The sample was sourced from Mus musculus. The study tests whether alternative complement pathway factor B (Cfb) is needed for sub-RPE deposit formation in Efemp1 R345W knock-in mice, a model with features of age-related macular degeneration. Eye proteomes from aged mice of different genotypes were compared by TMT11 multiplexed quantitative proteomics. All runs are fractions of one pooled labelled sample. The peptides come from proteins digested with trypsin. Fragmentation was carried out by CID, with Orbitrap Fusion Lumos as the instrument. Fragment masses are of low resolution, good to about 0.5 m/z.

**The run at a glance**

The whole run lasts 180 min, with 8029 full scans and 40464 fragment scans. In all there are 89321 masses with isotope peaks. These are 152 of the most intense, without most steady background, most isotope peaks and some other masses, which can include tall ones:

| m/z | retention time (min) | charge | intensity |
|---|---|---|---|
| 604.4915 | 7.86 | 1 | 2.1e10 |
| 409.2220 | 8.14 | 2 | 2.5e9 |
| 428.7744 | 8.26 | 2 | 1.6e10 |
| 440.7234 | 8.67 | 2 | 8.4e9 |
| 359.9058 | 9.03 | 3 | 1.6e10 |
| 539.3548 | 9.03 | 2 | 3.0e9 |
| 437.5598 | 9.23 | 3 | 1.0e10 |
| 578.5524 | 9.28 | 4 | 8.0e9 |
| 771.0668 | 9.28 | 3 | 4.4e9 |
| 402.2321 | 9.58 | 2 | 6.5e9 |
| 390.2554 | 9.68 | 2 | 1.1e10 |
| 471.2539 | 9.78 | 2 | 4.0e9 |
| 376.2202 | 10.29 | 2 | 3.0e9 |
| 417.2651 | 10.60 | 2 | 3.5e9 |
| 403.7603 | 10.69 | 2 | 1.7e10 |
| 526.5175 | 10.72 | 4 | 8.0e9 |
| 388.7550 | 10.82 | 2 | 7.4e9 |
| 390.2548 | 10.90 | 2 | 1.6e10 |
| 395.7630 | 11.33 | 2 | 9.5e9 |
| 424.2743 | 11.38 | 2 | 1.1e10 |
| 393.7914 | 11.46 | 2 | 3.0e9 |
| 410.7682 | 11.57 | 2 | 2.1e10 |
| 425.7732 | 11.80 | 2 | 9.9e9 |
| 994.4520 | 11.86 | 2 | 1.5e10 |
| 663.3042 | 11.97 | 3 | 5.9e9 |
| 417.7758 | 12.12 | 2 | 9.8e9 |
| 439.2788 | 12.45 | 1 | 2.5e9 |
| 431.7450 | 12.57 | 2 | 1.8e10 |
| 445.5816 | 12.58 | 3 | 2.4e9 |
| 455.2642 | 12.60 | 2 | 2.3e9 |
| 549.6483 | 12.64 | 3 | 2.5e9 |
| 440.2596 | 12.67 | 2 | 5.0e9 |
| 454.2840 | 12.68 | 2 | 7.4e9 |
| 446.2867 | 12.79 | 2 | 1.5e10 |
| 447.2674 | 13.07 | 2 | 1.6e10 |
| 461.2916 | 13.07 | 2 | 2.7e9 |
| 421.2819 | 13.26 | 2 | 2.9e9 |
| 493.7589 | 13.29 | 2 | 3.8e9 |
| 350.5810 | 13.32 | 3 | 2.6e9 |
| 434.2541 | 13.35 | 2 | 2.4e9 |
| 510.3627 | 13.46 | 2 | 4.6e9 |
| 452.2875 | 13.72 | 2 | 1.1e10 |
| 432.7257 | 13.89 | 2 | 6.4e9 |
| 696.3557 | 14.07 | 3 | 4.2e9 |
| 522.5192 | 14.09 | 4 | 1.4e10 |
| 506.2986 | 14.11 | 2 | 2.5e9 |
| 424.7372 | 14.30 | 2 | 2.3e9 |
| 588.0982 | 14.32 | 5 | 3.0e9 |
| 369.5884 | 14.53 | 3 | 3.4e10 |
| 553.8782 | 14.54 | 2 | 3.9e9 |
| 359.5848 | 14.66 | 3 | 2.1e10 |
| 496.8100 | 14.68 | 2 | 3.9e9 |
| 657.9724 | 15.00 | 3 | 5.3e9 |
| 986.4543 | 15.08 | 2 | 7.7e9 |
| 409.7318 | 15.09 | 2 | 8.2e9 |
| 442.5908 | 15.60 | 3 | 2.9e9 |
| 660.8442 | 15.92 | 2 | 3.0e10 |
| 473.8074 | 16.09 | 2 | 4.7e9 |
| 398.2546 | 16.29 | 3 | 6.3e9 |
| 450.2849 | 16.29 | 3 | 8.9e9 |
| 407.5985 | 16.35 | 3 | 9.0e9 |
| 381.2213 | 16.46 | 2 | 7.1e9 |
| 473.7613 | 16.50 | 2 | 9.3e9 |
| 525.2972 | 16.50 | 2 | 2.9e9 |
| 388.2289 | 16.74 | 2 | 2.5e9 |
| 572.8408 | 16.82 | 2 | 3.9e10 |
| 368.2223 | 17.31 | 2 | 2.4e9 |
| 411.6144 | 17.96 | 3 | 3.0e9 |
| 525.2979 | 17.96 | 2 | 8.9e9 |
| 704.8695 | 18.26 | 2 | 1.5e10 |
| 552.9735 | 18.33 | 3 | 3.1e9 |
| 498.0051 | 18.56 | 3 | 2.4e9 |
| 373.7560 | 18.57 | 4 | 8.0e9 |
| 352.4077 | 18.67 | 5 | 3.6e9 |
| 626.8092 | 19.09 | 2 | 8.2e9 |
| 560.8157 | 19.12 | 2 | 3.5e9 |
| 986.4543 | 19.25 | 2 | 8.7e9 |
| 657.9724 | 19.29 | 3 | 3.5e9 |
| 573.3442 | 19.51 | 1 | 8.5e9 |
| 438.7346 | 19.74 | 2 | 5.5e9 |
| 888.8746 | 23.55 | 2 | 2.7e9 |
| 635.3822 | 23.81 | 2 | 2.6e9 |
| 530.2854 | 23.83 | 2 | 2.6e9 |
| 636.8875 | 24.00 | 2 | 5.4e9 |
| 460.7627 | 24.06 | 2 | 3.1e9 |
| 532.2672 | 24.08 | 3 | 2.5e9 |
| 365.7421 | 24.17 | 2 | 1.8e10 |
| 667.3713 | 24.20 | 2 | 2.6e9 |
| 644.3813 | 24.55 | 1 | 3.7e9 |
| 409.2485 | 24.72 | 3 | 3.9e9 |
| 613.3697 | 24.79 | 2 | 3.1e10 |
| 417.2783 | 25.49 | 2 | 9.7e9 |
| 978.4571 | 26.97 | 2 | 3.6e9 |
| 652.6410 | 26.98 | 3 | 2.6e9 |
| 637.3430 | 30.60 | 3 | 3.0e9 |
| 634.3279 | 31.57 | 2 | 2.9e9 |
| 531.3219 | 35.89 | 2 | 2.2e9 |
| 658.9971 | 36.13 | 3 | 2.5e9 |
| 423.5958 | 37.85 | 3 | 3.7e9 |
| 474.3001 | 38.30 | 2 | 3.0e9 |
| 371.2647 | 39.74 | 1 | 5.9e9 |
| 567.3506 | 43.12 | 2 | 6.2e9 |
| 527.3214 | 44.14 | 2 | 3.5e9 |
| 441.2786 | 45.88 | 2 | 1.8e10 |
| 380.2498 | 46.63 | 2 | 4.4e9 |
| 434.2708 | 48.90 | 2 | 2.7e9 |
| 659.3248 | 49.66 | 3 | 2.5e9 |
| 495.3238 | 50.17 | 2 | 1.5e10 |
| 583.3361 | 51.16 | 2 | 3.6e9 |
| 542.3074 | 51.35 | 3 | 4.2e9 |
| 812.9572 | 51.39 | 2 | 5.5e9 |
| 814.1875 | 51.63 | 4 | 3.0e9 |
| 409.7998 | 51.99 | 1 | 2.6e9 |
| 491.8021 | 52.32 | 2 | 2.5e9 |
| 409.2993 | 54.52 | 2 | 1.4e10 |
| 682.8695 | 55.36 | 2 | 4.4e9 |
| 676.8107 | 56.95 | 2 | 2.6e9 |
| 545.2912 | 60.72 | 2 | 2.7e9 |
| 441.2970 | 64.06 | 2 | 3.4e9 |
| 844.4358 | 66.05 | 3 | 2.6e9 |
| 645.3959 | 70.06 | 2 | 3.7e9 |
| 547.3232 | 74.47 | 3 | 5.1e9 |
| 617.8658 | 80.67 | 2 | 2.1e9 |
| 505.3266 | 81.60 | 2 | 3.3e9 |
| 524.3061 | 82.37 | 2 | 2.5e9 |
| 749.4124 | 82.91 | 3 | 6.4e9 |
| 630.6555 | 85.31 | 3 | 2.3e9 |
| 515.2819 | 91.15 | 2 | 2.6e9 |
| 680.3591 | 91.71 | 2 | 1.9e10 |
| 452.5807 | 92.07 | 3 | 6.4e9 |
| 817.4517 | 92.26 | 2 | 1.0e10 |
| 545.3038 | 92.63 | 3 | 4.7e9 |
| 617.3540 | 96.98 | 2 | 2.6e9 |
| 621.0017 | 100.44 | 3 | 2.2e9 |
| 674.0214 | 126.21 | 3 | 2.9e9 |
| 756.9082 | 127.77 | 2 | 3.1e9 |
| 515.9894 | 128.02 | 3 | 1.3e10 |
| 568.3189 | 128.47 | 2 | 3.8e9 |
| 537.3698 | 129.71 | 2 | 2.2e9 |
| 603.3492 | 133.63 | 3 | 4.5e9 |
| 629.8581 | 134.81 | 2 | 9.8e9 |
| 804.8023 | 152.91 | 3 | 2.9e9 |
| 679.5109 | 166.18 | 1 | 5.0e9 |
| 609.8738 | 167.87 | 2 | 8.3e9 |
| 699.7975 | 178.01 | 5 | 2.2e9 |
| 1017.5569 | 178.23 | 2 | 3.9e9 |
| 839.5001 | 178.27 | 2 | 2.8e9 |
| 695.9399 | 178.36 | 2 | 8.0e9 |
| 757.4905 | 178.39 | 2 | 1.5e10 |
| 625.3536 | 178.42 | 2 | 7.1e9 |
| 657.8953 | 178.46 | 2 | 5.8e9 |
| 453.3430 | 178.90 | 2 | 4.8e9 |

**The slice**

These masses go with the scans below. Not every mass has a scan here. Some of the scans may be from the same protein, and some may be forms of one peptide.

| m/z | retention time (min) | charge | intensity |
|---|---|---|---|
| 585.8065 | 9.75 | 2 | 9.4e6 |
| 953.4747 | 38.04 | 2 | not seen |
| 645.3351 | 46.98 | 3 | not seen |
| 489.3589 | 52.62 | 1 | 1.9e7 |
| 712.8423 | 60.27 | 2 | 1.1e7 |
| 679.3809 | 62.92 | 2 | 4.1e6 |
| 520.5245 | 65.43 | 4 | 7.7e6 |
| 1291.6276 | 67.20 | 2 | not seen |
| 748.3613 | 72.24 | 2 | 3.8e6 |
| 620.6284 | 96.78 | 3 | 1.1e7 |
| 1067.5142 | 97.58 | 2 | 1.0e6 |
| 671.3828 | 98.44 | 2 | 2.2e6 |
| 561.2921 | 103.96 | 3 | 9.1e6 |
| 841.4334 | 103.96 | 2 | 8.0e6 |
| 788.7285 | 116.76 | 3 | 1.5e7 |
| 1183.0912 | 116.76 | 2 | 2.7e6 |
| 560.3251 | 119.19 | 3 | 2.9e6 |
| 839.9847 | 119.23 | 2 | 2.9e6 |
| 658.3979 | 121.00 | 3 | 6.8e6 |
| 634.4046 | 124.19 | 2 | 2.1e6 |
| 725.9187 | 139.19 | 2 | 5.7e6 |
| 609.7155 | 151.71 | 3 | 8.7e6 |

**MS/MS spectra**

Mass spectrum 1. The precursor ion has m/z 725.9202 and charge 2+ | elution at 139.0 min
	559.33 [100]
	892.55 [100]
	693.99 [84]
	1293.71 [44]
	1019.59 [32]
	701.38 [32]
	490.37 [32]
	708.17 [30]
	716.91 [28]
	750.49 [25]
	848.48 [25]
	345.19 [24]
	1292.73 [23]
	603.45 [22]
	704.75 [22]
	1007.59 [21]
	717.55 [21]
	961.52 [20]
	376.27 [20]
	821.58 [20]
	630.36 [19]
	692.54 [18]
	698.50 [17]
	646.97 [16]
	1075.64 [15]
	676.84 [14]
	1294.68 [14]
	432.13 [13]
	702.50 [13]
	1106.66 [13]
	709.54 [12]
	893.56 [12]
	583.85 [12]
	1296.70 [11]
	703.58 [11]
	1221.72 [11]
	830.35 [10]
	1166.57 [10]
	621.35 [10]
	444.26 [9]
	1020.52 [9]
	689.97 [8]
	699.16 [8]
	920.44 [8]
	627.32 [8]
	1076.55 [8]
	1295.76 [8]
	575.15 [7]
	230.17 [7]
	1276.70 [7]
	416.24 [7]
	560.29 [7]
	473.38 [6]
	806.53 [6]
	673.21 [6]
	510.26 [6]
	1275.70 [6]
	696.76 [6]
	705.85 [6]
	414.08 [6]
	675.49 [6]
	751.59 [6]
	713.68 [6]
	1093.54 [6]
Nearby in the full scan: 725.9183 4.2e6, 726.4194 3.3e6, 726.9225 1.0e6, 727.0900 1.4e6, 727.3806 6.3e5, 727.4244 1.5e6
Top candidate: [TMT6plex]-DVDAAFLNK[TMT6plex]
ID confidence: 0.99
Protein: Keratin, type II cuticular Hb4 (Krt84, Q99M73) (or a close relative)
Marked peaks: b1 = 345.19, y1 = 376.27, a2 = 416.24, b2 = 444.26, y2-NH3 = 473.38, y2 = 490.37, b3 = 559.33, b3+i = 560.29, y3 = 603.45, b4 = 630.36, b5 = 701.38, b5+i = 702.50, precursor-H2O^2 = 716.91, y4 = 750.49, y4+i = 751.59, y5 = 821.58, b6-H2O = 830.35, b6 = 848.48, y6 = 892.55, y6+i = 893.56, b7 = 961.52, y7 = 1007.59, b8 = 1075.64, b8+i = 1076.55, y8 = 1106.66

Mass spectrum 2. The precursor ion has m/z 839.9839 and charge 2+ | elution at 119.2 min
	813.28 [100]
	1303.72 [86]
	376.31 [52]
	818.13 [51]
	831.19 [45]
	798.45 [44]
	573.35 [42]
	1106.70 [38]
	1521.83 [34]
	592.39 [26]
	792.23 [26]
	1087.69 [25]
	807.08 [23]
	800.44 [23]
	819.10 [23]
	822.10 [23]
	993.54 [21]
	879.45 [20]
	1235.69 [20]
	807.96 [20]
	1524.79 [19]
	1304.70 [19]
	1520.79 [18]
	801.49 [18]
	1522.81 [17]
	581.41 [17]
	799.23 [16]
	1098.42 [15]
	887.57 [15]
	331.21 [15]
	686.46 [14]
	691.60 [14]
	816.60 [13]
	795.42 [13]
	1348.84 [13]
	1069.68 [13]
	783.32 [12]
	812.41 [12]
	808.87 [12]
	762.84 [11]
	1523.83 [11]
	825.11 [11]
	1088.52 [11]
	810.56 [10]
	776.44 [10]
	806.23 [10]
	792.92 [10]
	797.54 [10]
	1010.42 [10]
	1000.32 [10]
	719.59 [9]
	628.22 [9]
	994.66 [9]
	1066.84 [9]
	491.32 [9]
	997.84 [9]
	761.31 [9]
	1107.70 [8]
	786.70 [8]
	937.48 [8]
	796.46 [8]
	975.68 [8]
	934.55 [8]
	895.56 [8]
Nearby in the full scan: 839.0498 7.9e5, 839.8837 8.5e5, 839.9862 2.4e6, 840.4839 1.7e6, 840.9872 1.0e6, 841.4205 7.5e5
Top candidate: [TMT6plex]-TIELNSTVTDK[TMT6plex]
ID confidence: 0.99
Protein: Protein piccolo (Pclo, Q9QYX7)
Marked peaks: b1 = 331.21, y1 = 376.31, y2 = 491.32, b3 = 573.35, y3 = 592.39, b4 = 686.46, b5 = 800.44, precursor-H2O^2 = 831.19, y6 = 879.45, b6 = 887.57, y7-H2O = 975.68, y7 = 993.54, y7+i = 994.66, b8-H2O = 1069.68, b8 = 1087.69, b8+i = 1088.52, y8 = 1106.70, y8+i = 1107.70, y9 = 1235.69, b10 = 1303.72, b10+i = 1304.70, y10 = 1348.84

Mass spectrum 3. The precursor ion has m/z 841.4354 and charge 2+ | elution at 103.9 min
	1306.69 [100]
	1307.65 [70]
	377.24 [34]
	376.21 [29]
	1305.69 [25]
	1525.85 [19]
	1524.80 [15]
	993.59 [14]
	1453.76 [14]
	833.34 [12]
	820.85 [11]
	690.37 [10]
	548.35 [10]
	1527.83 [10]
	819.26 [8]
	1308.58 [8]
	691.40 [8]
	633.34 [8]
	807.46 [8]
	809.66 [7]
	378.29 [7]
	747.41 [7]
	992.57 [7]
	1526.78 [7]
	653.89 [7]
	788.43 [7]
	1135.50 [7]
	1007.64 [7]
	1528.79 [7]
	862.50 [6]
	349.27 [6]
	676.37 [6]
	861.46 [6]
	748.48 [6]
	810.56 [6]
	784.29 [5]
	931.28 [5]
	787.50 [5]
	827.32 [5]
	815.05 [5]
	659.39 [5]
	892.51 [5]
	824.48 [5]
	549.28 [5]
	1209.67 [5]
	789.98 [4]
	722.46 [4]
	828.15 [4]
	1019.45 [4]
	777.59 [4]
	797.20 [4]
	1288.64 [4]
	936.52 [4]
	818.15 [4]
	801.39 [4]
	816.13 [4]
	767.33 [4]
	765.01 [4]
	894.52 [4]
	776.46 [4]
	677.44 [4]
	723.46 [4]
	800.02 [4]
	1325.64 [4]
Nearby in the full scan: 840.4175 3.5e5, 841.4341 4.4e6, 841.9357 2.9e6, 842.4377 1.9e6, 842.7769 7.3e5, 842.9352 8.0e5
Top candidate: [TMT6plex]-FPSEMNAQGDK[TMT6plex]
ID confidence: 0.99
Protein: Testin (Tes, P47226)
Marked peaks: a1 = 349.27, y1 = 376.21, b1 = 377.24, b1+i = 378.29, y3 = 548.35, y4-NH3 = 659.39, y4 = 676.37, b4 = 690.37, y5 = 747.41, precursor-NH3^2 = 833.34, y6 = 861.46, y7 = 992.57, y10 = 1305.69, b10 = 1306.69, b10+i = 1307.65

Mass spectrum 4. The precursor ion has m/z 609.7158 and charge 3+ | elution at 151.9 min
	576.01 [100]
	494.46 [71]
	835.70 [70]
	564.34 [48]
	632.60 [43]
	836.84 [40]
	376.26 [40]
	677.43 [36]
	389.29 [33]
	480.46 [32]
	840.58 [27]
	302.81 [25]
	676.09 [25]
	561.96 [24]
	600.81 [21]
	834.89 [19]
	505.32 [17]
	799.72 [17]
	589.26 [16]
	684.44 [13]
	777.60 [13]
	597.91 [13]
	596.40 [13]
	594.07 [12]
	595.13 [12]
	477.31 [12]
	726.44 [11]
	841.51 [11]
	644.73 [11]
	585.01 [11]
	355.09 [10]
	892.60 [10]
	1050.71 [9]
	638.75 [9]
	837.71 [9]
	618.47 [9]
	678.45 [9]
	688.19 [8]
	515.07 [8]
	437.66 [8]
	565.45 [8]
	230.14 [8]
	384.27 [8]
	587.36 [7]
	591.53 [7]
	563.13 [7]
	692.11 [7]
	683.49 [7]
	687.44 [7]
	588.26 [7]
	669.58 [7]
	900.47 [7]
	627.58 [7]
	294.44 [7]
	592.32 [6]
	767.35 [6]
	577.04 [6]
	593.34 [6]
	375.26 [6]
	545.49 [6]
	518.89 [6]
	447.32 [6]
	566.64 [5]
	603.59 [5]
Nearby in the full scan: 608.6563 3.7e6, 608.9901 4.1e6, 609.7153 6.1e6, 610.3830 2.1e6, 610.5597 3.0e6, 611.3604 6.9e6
Top candidate: [TMT6plex]-K[TMT6plex]W[Trp->Kynurenin]PLYLSTK[TMT6plex]
ID confidence: 0.90
Protein: Isocitrate dehydrogenase [NADP], mitochondrial (Idh2, P54071)
Marked peaks: b1^2 = 294.44, y1 = 376.26, b2^2 = 389.29, y2 = 477.31, b4^2 = 494.46, y3 = 564.34, y3+i = 565.45, b5^2 = 576.01, b1 = 587.36, b6^2 = 632.60, b7^2 = 676.09, y4 = 677.43, y4+i = 678.45, b8^2 = 726.44, b2 = 777.60, y5 = 840.58, y5+i = 841.51, y7 = 1050.71

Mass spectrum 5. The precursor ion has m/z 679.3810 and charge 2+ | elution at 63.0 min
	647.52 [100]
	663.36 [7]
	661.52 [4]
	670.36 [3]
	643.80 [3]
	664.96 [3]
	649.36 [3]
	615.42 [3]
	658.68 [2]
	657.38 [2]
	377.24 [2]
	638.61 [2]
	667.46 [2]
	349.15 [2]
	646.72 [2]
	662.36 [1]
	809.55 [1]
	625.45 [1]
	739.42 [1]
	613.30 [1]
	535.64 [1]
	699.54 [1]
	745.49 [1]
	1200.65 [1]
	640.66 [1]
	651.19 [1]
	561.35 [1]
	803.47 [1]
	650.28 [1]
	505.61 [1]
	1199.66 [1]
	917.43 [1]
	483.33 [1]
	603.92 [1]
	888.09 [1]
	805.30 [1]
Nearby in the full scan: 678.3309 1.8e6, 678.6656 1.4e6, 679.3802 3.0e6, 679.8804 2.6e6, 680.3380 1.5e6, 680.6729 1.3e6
Top candidate: [TMT6plex]-FATM[Oxidation]TANK[TMT6plex]
ID confidence: 0.90
Protein: E3 SUMO-protein ligase RanBP2 (Ranbp2, Q9ERU9)
Marked peaks: precursor-H2O^2 = 670.36

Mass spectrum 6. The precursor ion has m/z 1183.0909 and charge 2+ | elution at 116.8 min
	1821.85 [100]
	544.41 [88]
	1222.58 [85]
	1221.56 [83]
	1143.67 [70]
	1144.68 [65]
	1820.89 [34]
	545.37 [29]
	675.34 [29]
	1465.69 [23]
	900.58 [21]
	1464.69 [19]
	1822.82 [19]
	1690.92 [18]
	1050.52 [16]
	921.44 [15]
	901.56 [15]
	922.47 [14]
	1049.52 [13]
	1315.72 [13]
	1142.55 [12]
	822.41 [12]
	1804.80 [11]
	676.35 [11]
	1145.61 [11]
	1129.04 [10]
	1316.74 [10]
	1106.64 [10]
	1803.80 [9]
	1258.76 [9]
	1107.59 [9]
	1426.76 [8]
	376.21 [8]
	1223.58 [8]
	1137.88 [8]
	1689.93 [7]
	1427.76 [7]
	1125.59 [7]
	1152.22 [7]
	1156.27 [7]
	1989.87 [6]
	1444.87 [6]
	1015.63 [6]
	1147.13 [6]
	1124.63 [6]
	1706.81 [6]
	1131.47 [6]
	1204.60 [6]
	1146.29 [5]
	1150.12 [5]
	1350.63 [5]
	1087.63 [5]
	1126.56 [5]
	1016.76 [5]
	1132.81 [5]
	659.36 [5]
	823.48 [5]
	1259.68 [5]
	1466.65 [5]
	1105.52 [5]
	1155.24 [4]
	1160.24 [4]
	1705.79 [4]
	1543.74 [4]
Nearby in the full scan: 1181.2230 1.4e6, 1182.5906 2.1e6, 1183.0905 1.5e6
Top candidate: [TMT6plex]-ENSDFVQGN[Deamidated]GADLQDPAK[TMT6plex] with an M+1 precursor
ID confidence: 0.90
Protein: Fibulin-1 (Fbln1, Q08879)
Marked peaks: y1 = 376.21, y3 = 544.41, y3+i = 545.37, y4 = 659.36, b4 = 675.34, b4+i = 676.35, b5 = 822.41, b5+i = 823.48, y6 = 900.58, y6+i = 901.56, b6 = 921.44, y7 = 1015.63, y7+i = 1016.76, b7 = 1049.52, b8 = 1106.64, b8+i = 1107.59, y9-H2O = 1125.59, y9 = 1143.67, b9-NH3 = 1204.60, b9 = 1221.56, y10 = 1258.76, y10+i = 1259.68, y11 = 1315.72, y11+i = 1316.74, y12-NH3 = 1426.76, y12-NH3+i = 1427.76, b12 = 1464.69, y14 = 1689.93, b14 = 1705.79, b15-NH3 = 1803.80, y15 = 1804.80, b15 = 1820.89

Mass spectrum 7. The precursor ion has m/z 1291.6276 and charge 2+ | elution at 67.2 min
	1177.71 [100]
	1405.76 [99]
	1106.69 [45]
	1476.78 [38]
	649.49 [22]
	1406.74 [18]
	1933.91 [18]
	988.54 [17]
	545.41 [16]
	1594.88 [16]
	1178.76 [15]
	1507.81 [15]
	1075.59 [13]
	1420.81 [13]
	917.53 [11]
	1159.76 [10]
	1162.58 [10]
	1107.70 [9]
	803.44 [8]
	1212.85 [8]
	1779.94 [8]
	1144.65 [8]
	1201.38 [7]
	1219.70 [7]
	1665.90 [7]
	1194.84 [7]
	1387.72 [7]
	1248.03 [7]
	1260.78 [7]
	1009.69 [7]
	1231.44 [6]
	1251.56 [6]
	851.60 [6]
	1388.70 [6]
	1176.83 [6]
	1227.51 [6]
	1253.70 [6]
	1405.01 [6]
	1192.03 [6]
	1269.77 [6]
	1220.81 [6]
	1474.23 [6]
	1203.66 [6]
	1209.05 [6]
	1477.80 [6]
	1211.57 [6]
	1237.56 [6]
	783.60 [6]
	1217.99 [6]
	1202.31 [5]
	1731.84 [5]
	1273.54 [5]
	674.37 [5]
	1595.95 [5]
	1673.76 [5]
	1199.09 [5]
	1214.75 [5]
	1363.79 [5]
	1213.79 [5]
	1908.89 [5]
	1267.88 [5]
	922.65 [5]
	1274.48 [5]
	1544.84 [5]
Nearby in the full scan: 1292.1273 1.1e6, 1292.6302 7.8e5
Top candidate: [TMT6plex]-VTDEENASSGADAPSASDTTAK[TMT6plex]
ID confidence: 0.99
Protein: E3 SUMO-protein ligase RanBP2 (Ranbp2, Q9ERU9)
Marked peaks: b3 = 545.41, y4 = 649.49, b4 = 674.37, b5 = 803.44, y6 = 851.60, b6 = 917.53, y7 = 922.65, b7 = 988.54, y8 = 1009.69, b8 = 1075.59, y9 = 1106.69, y9+i = 1107.70, b9-H2O = 1144.65, y10-H2O = 1159.76, b9 = 1162.58, y10 = 1177.71, y10+i = 1178.76, b10 = 1219.70, b10+i = 1220.81, y12 = 1363.79, b12-H2O = 1387.72, b12 = 1405.76, b12+i = 1406.74, y13 = 1420.81, b13 = 1476.78, b13+i = 1477.80, y14 = 1507.81, y15 = 1594.88, y15+i = 1595.95, y16 = 1665.90, b16 = 1731.84, y17 = 1779.94, y18 = 1908.89, b18 = 1933.91

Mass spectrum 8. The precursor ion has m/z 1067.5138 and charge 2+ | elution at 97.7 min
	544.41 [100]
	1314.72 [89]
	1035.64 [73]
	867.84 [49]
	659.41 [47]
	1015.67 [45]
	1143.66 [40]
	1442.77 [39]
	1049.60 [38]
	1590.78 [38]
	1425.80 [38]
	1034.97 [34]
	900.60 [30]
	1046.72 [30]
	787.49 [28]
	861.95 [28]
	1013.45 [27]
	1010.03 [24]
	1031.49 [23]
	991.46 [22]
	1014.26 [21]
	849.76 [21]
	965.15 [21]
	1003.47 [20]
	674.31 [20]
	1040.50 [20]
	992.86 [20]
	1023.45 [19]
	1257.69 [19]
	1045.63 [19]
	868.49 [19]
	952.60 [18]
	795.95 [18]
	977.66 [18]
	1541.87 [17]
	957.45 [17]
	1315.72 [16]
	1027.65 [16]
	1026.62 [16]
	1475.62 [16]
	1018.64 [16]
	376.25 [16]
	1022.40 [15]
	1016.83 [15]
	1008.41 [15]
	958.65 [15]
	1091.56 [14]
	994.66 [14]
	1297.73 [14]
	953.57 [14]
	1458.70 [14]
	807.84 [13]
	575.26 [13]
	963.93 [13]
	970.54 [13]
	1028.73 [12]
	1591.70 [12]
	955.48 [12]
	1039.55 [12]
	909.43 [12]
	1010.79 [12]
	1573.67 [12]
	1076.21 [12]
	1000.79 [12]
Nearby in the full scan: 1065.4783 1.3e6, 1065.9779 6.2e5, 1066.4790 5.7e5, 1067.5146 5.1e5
Top candidate: ENSDFVQGNGADLQDPAK[TMT6plex]
ID confidence: 0.99
Protein: Fibulin-1 (Fbln1, Q08879)
Marked peaks: y1 = 376.25, y3 = 544.41, b5-H2O = 575.26, y4 = 659.41, b6-H2O = 674.31, y5 = 787.49, y6 = 900.60, b9 = 991.46, y7 = 1015.67, y7+i = 1016.83, b10-NH3 = 1031.49, a11 = 1091.56, y9 = 1143.66, y10 = 1257.69, y11-NH3 = 1297.73, y11 = 1314.72, y11+i = 1315.72, y12-NH3 = 1425.80, y12 = 1442.77, b14-NH3 = 1458.70, b14 = 1475.62, y13 = 1541.87, b15-NH3 = 1573.67, b15 = 1590.78, b15+i = 1591.70

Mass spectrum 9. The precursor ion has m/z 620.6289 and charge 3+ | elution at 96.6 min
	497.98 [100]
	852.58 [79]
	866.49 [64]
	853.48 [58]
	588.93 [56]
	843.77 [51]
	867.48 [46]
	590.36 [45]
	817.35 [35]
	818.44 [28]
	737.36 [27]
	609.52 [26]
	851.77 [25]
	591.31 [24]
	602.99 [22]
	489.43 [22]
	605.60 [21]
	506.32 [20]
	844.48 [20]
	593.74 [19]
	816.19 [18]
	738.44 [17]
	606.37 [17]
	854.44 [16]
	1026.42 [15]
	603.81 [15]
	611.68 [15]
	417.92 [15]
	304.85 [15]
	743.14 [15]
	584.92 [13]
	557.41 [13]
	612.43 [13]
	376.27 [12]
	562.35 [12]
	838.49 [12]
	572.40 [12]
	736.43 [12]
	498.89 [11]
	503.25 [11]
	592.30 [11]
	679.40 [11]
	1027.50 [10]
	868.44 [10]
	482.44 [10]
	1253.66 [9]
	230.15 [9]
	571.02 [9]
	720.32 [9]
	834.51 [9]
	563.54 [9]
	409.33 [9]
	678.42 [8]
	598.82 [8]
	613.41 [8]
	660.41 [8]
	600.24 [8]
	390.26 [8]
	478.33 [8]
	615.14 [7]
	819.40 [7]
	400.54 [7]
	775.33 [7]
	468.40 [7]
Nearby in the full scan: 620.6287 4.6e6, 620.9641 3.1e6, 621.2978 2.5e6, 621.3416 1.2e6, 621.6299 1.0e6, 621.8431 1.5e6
Top candidate: [TMT6plex]-C[Carbamidomethyl]LSFEC[Carbamidomethyl]PENYRR
ID confidence: 0.99
Protein: Fibulin-1 (Fbln1, Q08879)
Marked peaks: y4^2 = 304.85, b1 = 390.26, y6^2 = 417.92, y7^2 = 497.98, b2 = 503.25, b3-H2O = 572.40, b3 = 590.36, y10^2 = 679.40, y5-NH3 or b4-NH3 = 720.32, y5 or b4 = 737.36, y6-NH3 = 817.35, y6 or b11-H2O^2 = 834.51, b11^2 = 843.77, b5 = 866.49, b5+i = 867.48, b6 = 1026.42, b6+i = 1027.50

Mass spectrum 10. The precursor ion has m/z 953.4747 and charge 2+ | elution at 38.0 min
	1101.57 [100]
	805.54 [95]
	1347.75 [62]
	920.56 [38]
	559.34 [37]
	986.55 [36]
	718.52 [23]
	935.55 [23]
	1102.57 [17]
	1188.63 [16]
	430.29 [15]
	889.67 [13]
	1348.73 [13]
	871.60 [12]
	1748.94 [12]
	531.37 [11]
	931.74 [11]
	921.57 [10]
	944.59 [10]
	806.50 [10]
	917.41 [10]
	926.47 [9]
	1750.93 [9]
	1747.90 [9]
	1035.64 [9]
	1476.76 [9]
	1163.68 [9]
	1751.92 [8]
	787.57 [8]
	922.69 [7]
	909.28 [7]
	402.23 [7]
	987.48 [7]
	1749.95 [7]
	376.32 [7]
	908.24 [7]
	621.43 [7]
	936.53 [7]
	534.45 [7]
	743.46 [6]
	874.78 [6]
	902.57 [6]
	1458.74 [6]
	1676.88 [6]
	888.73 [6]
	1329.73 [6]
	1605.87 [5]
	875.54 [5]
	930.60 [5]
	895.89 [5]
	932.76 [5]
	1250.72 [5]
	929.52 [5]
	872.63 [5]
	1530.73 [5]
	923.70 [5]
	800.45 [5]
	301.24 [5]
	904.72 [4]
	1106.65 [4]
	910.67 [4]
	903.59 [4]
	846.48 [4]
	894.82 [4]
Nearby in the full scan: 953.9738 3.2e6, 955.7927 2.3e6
Top candidate: [TMT6plex]-AEEPSGADDSPSGTK[TMT6plex]
ID confidence: 0.99
Protein: Zinc finger CCCH domain-containing protein 11A (Zc3h11a, Q6NZF1)
Marked peaks: b1 = 301.24, y1 = 376.32, a2 = 402.23, b2 = 430.29, a3 = 531.37, y3 = 534.45, b3 = 559.34, y4 = 621.43, y5 = 718.52, b5 = 743.46, y6-H2O = 787.57, b6 = 800.45, y6 = 805.54, y6+i = 806.50, b7 = 871.60, b7+i = 872.63, y7-H2O = 902.57, y7 = 920.56, y7+i = 921.57, precursor-H2O^2 = 944.59, b8 = 986.55, b8+i = 987.48, y8 = 1035.64, b9 = 1101.57, b9+i = 1102.57, y9 = 1106.65, y10 = 1163.68, b10 = 1188.63, y11 = 1250.72, y12-H2O = 1329.73, y12 = 1347.75, y12+i = 1348.73, y13-H2O = 1458.74, y13 = 1476.76, b14 = 1530.73, y14 = 1605.87

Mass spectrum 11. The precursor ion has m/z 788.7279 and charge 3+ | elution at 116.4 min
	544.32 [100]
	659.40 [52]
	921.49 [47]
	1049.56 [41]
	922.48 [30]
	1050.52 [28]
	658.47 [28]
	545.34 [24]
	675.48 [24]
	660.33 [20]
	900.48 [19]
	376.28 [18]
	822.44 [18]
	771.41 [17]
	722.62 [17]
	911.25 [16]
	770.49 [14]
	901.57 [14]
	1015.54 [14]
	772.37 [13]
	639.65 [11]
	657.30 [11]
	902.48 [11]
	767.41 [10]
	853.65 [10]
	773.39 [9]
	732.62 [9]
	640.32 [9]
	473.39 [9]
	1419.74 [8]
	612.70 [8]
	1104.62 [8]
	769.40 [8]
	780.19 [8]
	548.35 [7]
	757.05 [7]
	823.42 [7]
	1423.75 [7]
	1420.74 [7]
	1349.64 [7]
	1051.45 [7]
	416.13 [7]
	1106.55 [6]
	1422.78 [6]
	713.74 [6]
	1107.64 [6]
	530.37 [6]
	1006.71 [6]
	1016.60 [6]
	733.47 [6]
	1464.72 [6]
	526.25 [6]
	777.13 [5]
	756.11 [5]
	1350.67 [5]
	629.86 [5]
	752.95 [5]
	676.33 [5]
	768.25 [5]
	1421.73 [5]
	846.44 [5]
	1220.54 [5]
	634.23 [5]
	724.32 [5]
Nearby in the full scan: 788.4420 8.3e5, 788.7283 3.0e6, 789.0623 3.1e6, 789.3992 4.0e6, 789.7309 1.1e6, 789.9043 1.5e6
Compared with scan 8, the neutral mass is about 230.15 Da heavier. The peaks in common include scan 8's y1, y3, y4, y6 and y7.
Top candidate: [TMT6plex]-ENSDFVQGN[Deamidated]GADLQDPAK[TMT6plex]
ID confidence: 0.75
Protein: Fibulin-1 (Fbln1, Q08879), if the peptide is right
Marked peaks: y1 = 376.28, b2 = 473.39, y3 = 544.32, y3+i = 545.34, y10^2 = 629.86, b10^2 = 639.65, b4-H2O = 657.30, y11^2 = 658.47, y4 = 659.40, y4+i = 660.33, b11^2 = 675.48, y12^2 = 722.62, y5-H2O = 769.40, y5-NH3 = 770.49, b5 = 822.44, b5+i = 823.42, b14^2 = 853.65, y6 = 900.48, y6+i = 901.57, b15^2 = 911.25, b6 = 921.49, b6+i = 922.48, y7 = 1015.54, y7+i = 1016.60, b7 = 1049.56, b7+i = 1050.52, b8 = 1106.55, b11 = 1349.64, b11+i = 1350.67, b12 = 1464.72

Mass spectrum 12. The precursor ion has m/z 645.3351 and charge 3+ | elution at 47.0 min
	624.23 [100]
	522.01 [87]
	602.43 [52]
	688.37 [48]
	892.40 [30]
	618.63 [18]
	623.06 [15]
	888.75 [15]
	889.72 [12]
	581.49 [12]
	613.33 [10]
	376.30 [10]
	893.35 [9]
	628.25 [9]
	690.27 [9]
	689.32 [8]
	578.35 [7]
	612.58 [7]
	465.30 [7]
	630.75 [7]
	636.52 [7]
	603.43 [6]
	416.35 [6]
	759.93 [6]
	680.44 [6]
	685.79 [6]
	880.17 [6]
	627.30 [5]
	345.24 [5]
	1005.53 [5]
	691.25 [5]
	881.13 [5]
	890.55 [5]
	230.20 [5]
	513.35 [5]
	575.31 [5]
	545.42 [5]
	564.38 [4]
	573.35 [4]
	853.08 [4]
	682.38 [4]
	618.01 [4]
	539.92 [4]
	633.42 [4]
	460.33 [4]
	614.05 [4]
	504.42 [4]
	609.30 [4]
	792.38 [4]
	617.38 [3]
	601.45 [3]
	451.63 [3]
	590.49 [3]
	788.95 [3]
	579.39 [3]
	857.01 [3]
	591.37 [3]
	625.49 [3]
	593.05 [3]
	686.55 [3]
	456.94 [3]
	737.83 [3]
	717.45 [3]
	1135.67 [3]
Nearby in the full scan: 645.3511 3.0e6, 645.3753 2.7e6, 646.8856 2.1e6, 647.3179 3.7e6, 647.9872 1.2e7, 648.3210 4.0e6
Top candidate: [TMT6plex]-DDDDSDIPTAQRK[TMT6plex]
ID confidence: 0.99
Protein: C-Jun-amino-terminal kinase-interacting protein 4 (Spag9, Q58A65)
Marked peaks: b1 = 345.24, y1 = 376.30, b2 = 460.33, y6^2 = 465.30, y7^2 = 522.01, b3 = 575.31, b9^2 = 602.43, y9^2 = 623.06, y10^2 = 680.44, b4 = 690.27, b4+i = 691.25, b6 = 892.40, b6+i = 893.35, b7 = 1005.53

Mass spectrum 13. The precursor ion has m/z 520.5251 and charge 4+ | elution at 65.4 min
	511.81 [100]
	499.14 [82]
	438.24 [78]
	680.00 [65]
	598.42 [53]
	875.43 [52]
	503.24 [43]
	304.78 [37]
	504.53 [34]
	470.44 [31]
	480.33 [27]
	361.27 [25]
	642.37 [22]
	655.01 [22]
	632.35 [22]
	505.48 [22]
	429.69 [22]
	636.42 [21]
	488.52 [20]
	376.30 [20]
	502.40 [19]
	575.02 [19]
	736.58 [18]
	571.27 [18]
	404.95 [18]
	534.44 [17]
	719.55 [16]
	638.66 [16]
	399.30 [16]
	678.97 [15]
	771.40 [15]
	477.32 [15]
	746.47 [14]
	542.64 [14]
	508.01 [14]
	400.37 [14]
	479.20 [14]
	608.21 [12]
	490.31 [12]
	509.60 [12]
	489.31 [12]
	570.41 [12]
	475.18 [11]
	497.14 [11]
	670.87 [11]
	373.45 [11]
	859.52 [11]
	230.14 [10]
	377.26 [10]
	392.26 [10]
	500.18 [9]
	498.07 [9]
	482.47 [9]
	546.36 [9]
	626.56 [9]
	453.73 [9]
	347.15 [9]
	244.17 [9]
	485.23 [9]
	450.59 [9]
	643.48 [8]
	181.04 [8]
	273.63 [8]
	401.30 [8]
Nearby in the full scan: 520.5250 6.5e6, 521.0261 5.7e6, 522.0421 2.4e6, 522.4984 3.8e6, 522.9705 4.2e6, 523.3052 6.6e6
Top candidate: [TMT6plex]-LHQLSGSDQLEATAHSR
ID confidence: 0.99
Protein: C-Jun-amino-terminal kinase-interacting protein 4 (Spag9, Q58A65)
Marked peaks: y2-H2O = 244.17, b3^2 = 304.78, b4^2 = 361.27, y3 = 399.30, b5^2 = 404.95, y4 = 470.44, b2 = 480.33, b8^2 = 534.44, y5 = 571.27, b9^2 = 598.42, y11^2 or b3 = 608.21, y12^2 = 636.42, y6 = 642.37, y6+i = 643.48, b10^2 = 655.01, y13^2 = 680.00, b11^2 = 719.55, y14^2 = 736.58, y7 = 771.40

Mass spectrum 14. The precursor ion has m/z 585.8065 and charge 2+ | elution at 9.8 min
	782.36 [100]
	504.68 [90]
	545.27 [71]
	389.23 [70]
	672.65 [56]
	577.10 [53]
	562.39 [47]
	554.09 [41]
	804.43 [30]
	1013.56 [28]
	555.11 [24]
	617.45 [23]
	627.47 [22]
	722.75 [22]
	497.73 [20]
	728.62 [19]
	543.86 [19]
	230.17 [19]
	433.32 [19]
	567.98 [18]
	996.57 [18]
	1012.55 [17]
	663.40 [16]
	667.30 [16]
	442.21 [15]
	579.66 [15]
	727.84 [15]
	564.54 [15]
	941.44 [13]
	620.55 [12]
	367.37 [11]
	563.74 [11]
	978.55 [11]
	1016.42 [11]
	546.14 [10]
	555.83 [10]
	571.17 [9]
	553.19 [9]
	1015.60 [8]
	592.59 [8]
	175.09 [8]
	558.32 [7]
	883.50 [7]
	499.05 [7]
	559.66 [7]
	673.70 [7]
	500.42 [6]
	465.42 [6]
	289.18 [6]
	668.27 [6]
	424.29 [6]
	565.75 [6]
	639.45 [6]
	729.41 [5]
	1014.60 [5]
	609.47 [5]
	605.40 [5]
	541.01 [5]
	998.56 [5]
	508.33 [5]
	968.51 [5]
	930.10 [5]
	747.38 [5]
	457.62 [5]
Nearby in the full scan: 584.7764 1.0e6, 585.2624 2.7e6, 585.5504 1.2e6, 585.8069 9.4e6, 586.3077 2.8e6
Top candidate: [TMT6plex]-HGNEDTIR
ID confidence: 0.95
Protein: Pre-mRNA-splicing factor SYF1 (Xab2, Q9DCD2)
Marked peaks: y1 = 175.09, b1 = 367.37, y3 = 389.23, b2 = 424.29, b6^2 = 442.21, precursor-H2O^2 = 577.10, a4 = 639.45, b4 = 667.30, b4+i = 668.27, y6 = 747.38, b5 = 782.36, y7 = 804.43, b6 = 883.50, a7 = 968.51, b7-H2O = 978.55, b7 = 996.57

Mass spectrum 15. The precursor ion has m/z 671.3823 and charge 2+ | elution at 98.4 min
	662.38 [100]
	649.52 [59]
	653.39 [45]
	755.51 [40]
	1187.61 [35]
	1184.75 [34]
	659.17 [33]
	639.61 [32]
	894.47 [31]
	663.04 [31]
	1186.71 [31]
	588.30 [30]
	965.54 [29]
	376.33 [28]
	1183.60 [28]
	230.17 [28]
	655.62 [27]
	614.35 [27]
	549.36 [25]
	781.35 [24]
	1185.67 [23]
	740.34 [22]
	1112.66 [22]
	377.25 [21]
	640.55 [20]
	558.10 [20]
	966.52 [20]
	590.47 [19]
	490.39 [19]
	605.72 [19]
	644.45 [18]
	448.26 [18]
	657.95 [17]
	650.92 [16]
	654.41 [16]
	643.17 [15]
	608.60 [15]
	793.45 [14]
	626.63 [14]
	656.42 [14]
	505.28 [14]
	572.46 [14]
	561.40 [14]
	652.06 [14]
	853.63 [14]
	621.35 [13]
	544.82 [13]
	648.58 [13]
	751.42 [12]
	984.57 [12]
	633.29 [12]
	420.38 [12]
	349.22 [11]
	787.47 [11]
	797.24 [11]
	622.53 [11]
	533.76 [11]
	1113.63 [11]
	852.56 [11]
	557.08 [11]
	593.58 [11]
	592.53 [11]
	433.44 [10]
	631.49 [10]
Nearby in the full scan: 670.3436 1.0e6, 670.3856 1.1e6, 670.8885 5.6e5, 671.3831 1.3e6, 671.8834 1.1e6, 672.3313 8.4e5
Top candidate: [TMT6plex]-FATMTANK[TMT6plex]
ID confidence: 0.99
Protein: E3 SUMO-protein ligase RanBP2 (Ranbp2, Q9ERU9)
Marked peaks: a1 = 349.22, y1 = 376.33, b1 = 377.25, a2 = 420.38, b2 = 448.26, y2 = 490.39, b3 = 549.36, y3 = 561.40, b5 = 781.35, y5 = 793.45, b6 = 852.56, y6 = 894.47, y7 = 965.54

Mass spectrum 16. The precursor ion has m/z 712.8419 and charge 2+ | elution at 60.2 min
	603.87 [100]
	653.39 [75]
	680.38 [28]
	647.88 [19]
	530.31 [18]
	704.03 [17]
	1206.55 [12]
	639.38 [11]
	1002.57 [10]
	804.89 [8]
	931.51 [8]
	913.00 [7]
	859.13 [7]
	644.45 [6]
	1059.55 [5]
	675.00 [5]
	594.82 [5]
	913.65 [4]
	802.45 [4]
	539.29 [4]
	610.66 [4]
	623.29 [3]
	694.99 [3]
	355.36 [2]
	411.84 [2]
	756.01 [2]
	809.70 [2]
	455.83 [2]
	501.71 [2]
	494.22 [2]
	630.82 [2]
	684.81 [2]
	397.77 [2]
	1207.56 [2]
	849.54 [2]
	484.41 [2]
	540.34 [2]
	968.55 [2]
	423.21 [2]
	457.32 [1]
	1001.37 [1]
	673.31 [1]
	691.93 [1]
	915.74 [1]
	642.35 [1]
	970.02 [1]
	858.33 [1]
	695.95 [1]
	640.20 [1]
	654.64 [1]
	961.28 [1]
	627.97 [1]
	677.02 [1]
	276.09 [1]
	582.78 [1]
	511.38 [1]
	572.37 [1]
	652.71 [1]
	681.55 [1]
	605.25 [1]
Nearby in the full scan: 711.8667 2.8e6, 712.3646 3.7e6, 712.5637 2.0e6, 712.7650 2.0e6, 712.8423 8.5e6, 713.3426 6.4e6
Top candidate: [TMT6plex]-QVDTEEAGM[Oxidation]VT
ID confidence: 0.90
Protein: PC4 and SFRS1-interacting protein (Psip1, Q99JF8)
Marked peaks: y5 = 494.22, y6 = 623.29, precursor-H2O^2 = 704.03, b5 = 802.45, b6 = 931.51, b7 = 1002.57, b8 = 1059.55, b9 = 1206.55, b9+i = 1207.56

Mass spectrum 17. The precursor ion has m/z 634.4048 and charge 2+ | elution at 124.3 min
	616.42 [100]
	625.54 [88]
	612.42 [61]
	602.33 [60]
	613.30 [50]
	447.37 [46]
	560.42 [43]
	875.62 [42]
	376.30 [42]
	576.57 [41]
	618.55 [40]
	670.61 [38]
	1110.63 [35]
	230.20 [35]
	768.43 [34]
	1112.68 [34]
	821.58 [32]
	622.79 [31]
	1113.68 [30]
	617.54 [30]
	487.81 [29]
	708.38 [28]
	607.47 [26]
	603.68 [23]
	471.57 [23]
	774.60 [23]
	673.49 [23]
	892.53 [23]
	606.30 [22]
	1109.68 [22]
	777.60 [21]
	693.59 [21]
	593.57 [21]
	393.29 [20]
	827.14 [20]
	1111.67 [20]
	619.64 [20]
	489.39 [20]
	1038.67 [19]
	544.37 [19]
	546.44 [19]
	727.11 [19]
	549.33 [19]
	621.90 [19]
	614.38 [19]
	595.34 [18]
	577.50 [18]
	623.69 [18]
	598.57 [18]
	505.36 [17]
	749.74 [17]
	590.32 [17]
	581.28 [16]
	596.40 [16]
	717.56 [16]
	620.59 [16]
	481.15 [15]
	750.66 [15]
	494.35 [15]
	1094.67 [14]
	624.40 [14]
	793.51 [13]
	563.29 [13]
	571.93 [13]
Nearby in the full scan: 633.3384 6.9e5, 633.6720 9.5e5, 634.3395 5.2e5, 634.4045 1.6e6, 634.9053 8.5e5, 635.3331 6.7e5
Top candidate: [TMT6plex]-YTTLIAK[TMT6plex]
ID confidence: 0.99
Protein: Testin (Tes, P47226)
Marked peaks: y1 = 376.30, b1 = 393.29, y2 = 447.37, b2 = 494.35, y3 = 560.42, b3 = 595.34, precursor-H2O^2 = 625.54, y4 = 673.49, b4 = 708.38, y5 = 774.60, a5 = 793.51, b5 = 821.58, y6 = 875.62, b6 = 892.53

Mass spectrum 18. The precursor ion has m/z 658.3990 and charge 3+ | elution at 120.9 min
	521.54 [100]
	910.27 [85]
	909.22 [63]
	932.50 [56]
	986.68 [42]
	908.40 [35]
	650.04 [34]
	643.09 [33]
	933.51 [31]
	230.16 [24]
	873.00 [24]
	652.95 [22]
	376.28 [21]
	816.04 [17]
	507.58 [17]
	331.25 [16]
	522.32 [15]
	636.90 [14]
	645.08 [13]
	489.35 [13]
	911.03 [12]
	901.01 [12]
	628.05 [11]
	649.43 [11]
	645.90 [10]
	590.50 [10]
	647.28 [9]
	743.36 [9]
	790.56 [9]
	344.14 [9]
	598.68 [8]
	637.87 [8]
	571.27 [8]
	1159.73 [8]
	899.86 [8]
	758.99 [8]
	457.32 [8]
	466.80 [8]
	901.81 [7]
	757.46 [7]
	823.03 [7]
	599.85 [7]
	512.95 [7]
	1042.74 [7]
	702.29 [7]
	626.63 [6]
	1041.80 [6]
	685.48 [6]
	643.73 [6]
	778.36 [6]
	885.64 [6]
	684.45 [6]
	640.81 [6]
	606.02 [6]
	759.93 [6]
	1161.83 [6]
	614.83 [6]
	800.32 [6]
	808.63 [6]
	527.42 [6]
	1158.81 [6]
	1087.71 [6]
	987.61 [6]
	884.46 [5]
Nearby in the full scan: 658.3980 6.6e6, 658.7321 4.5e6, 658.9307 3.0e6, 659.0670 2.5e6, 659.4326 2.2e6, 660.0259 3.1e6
Top candidate: [TMT6plex]-NLNLK[TMT6plex]PGEC[Carbamidomethyl]LK[TMT6plex]
ID confidence: 0.99
Protein: Galectin-1 (Lgals1, P16045)
Marked peaks: b1 = 344.14, y1 = 376.28, b2 = 457.32, y6^2 = 466.80, y2 = 489.35, b5^2 = 521.54, b3 = 571.27, b7^2 = 598.68, y3 = 649.43, b4 = 684.45, b9^2 = 743.36, y9^2 = 758.99, y4 = 778.36, b10-H2O^2 = 790.56, y6 = 932.50, y6+i = 933.51, b5 = 1041.80

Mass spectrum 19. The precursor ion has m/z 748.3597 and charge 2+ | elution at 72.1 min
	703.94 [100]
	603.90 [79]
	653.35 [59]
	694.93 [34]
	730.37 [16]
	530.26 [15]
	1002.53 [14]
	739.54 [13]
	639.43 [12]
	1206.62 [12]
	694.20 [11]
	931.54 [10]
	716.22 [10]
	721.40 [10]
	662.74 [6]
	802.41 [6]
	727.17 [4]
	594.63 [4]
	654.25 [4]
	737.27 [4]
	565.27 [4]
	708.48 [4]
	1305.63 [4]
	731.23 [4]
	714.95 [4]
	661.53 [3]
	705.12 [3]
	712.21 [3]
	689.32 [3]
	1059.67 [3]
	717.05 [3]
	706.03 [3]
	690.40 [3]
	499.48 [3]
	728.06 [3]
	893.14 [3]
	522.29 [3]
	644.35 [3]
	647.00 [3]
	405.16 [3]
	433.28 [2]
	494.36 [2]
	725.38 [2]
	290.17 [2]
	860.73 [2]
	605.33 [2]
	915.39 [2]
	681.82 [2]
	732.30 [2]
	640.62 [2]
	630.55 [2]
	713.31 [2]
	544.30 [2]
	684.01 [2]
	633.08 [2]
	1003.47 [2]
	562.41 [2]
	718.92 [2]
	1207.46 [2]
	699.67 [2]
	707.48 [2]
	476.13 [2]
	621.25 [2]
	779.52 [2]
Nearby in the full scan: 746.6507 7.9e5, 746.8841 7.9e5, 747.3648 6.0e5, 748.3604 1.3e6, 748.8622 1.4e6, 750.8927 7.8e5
Against scan 16, this peptide measures about 71.04 Da heavier. Recurring here: scan 16's b5, b6, b7, b8 and b9. Moved by the same mass: that scan's y5 to 565.27 (y6 here), y6 to 694.20 (y7 here).
Top candidate: [TMT6plex]-QVDTEEAGM[Oxidation]VTA
ID confidence: 0.85
Protein: PC4 and SFRS1-interacting protein (Psip1, Q99JF8)
Marked peaks: y3 = 290.17, y5 = 494.36, a3 = 544.30, y6 = 565.27, y7 = 694.20, precursor-H2O^2 = 739.54, b5 = 802.41, b6 = 931.54, b7 = 1002.53, b7+i = 1003.47, b8 = 1059.67, b9 = 1206.62, b9+i = 1207.46, b10 = 1305.63

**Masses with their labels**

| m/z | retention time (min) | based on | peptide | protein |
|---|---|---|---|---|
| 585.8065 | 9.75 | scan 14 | [TMT6plex]-HGNEDTIR | Xab2 |
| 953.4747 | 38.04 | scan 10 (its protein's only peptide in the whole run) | [TMT6plex]-AEEPSGADDSPSGTK[TMT6plex] | Zc3h11a (rests on one peptide) |
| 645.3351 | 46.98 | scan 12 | [TMT6plex]-DDDDSDIPTAQRK[TMT6plex] | Spag9 |
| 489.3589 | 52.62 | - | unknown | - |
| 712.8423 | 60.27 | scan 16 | [TMT6plex]-QVDTEEAGM[Oxidation]VT | Psip1 |
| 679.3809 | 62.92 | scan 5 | [TMT6plex]-FATM[Oxidation]TANK[TMT6plex] | Ranbp2 |
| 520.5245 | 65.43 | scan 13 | [TMT6plex]-LHQLSGSDQLEATAHSR | Spag9 |
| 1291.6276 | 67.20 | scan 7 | [TMT6plex]-VTDEENASSGADAPSASDTTAK[TMT6plex] | Ranbp2 |
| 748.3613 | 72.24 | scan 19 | [TMT6plex]-QVDTEEAGM[Oxidation]VTA | Psip1 |
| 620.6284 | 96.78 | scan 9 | [TMT6plex]-C[Carbamidomethyl]LSFEC[Carbamidomethyl]PENYRR | Fbln1 |
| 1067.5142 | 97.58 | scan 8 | ENSDFVQGNGADLQDPAK[TMT6plex] | Fbln1 |
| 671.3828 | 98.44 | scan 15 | [TMT6plex]-FATMTANK[TMT6plex] | Ranbp2 |
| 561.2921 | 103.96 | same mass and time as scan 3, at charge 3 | [TMT6plex]-FPSEMNAQGDK[TMT6plex] | Tes |
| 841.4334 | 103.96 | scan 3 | [TMT6plex]-FPSEMNAQGDK[TMT6plex] | Tes |
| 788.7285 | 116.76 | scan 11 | [TMT6plex]-ENSDFVQGN[Deamidated]GADLQDPAK[TMT6plex] (uncertain) | Fbln1, if the peptide is right |
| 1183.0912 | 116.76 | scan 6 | [TMT6plex]-ENSDFVQGN[Deamidated]GADLQDPAK[TMT6plex] with an M+1 precursor | Fbln1 |
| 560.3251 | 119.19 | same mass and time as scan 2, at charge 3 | [TMT6plex]-TIELNSTVTDK[TMT6plex] | Pclo |
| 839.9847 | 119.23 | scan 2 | [TMT6plex]-TIELNSTVTDK[TMT6plex] | Pclo |
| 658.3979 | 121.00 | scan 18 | [TMT6plex]-NLNLK[TMT6plex]PGEC[Carbamidomethyl]LK[TMT6plex] | Lgals1 |
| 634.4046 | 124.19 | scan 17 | [TMT6plex]-YTTLIAK[TMT6plex] | Tes |
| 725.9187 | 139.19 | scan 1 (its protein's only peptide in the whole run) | [TMT6plex]-DVDAAFLNK[TMT6plex] | Krt84 (or a close relative) (rests on one peptide) |
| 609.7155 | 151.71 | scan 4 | [TMT6plex]-K[TMT6plex]W[Trp->Kynurenin]PLYLSTK[TMT6plex] | Idh2 |

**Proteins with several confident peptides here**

- Scans 3 and 17: 2 peptides of Testin (Tes, P47226). These scans cover residues 77-83 and 199-209 of its 423 residues.
- Scans 5, 7 and 15: 2 peptides of E3 SUMO-protein ligase RanBP2 (Ranbp2, Q9ERU9). These scans cover residues 1403-1410 and 2028-2049 of its 3053 residues.
- Scans 6, 8 and 9: 2 peptides of Fibulin-1 (Fbln1, Q08879). These scans cover residues 149-166 and 553-564 of its 705 residues. Scan 11 may belong here too.
- Scans 12 and 13: 2 peptides of C-Jun-amino-terminal kinase-interacting protein 4 (Spag9, Q58A65). These scans cover residues 179-195 and 489-501 of its 1321 residues.
- Scans 16 and 19: 2 peptides of PC4 and SFRS1-interacting protein (Psip1, Q99JF8). These scans cover residues 156-167 of its 528 residues.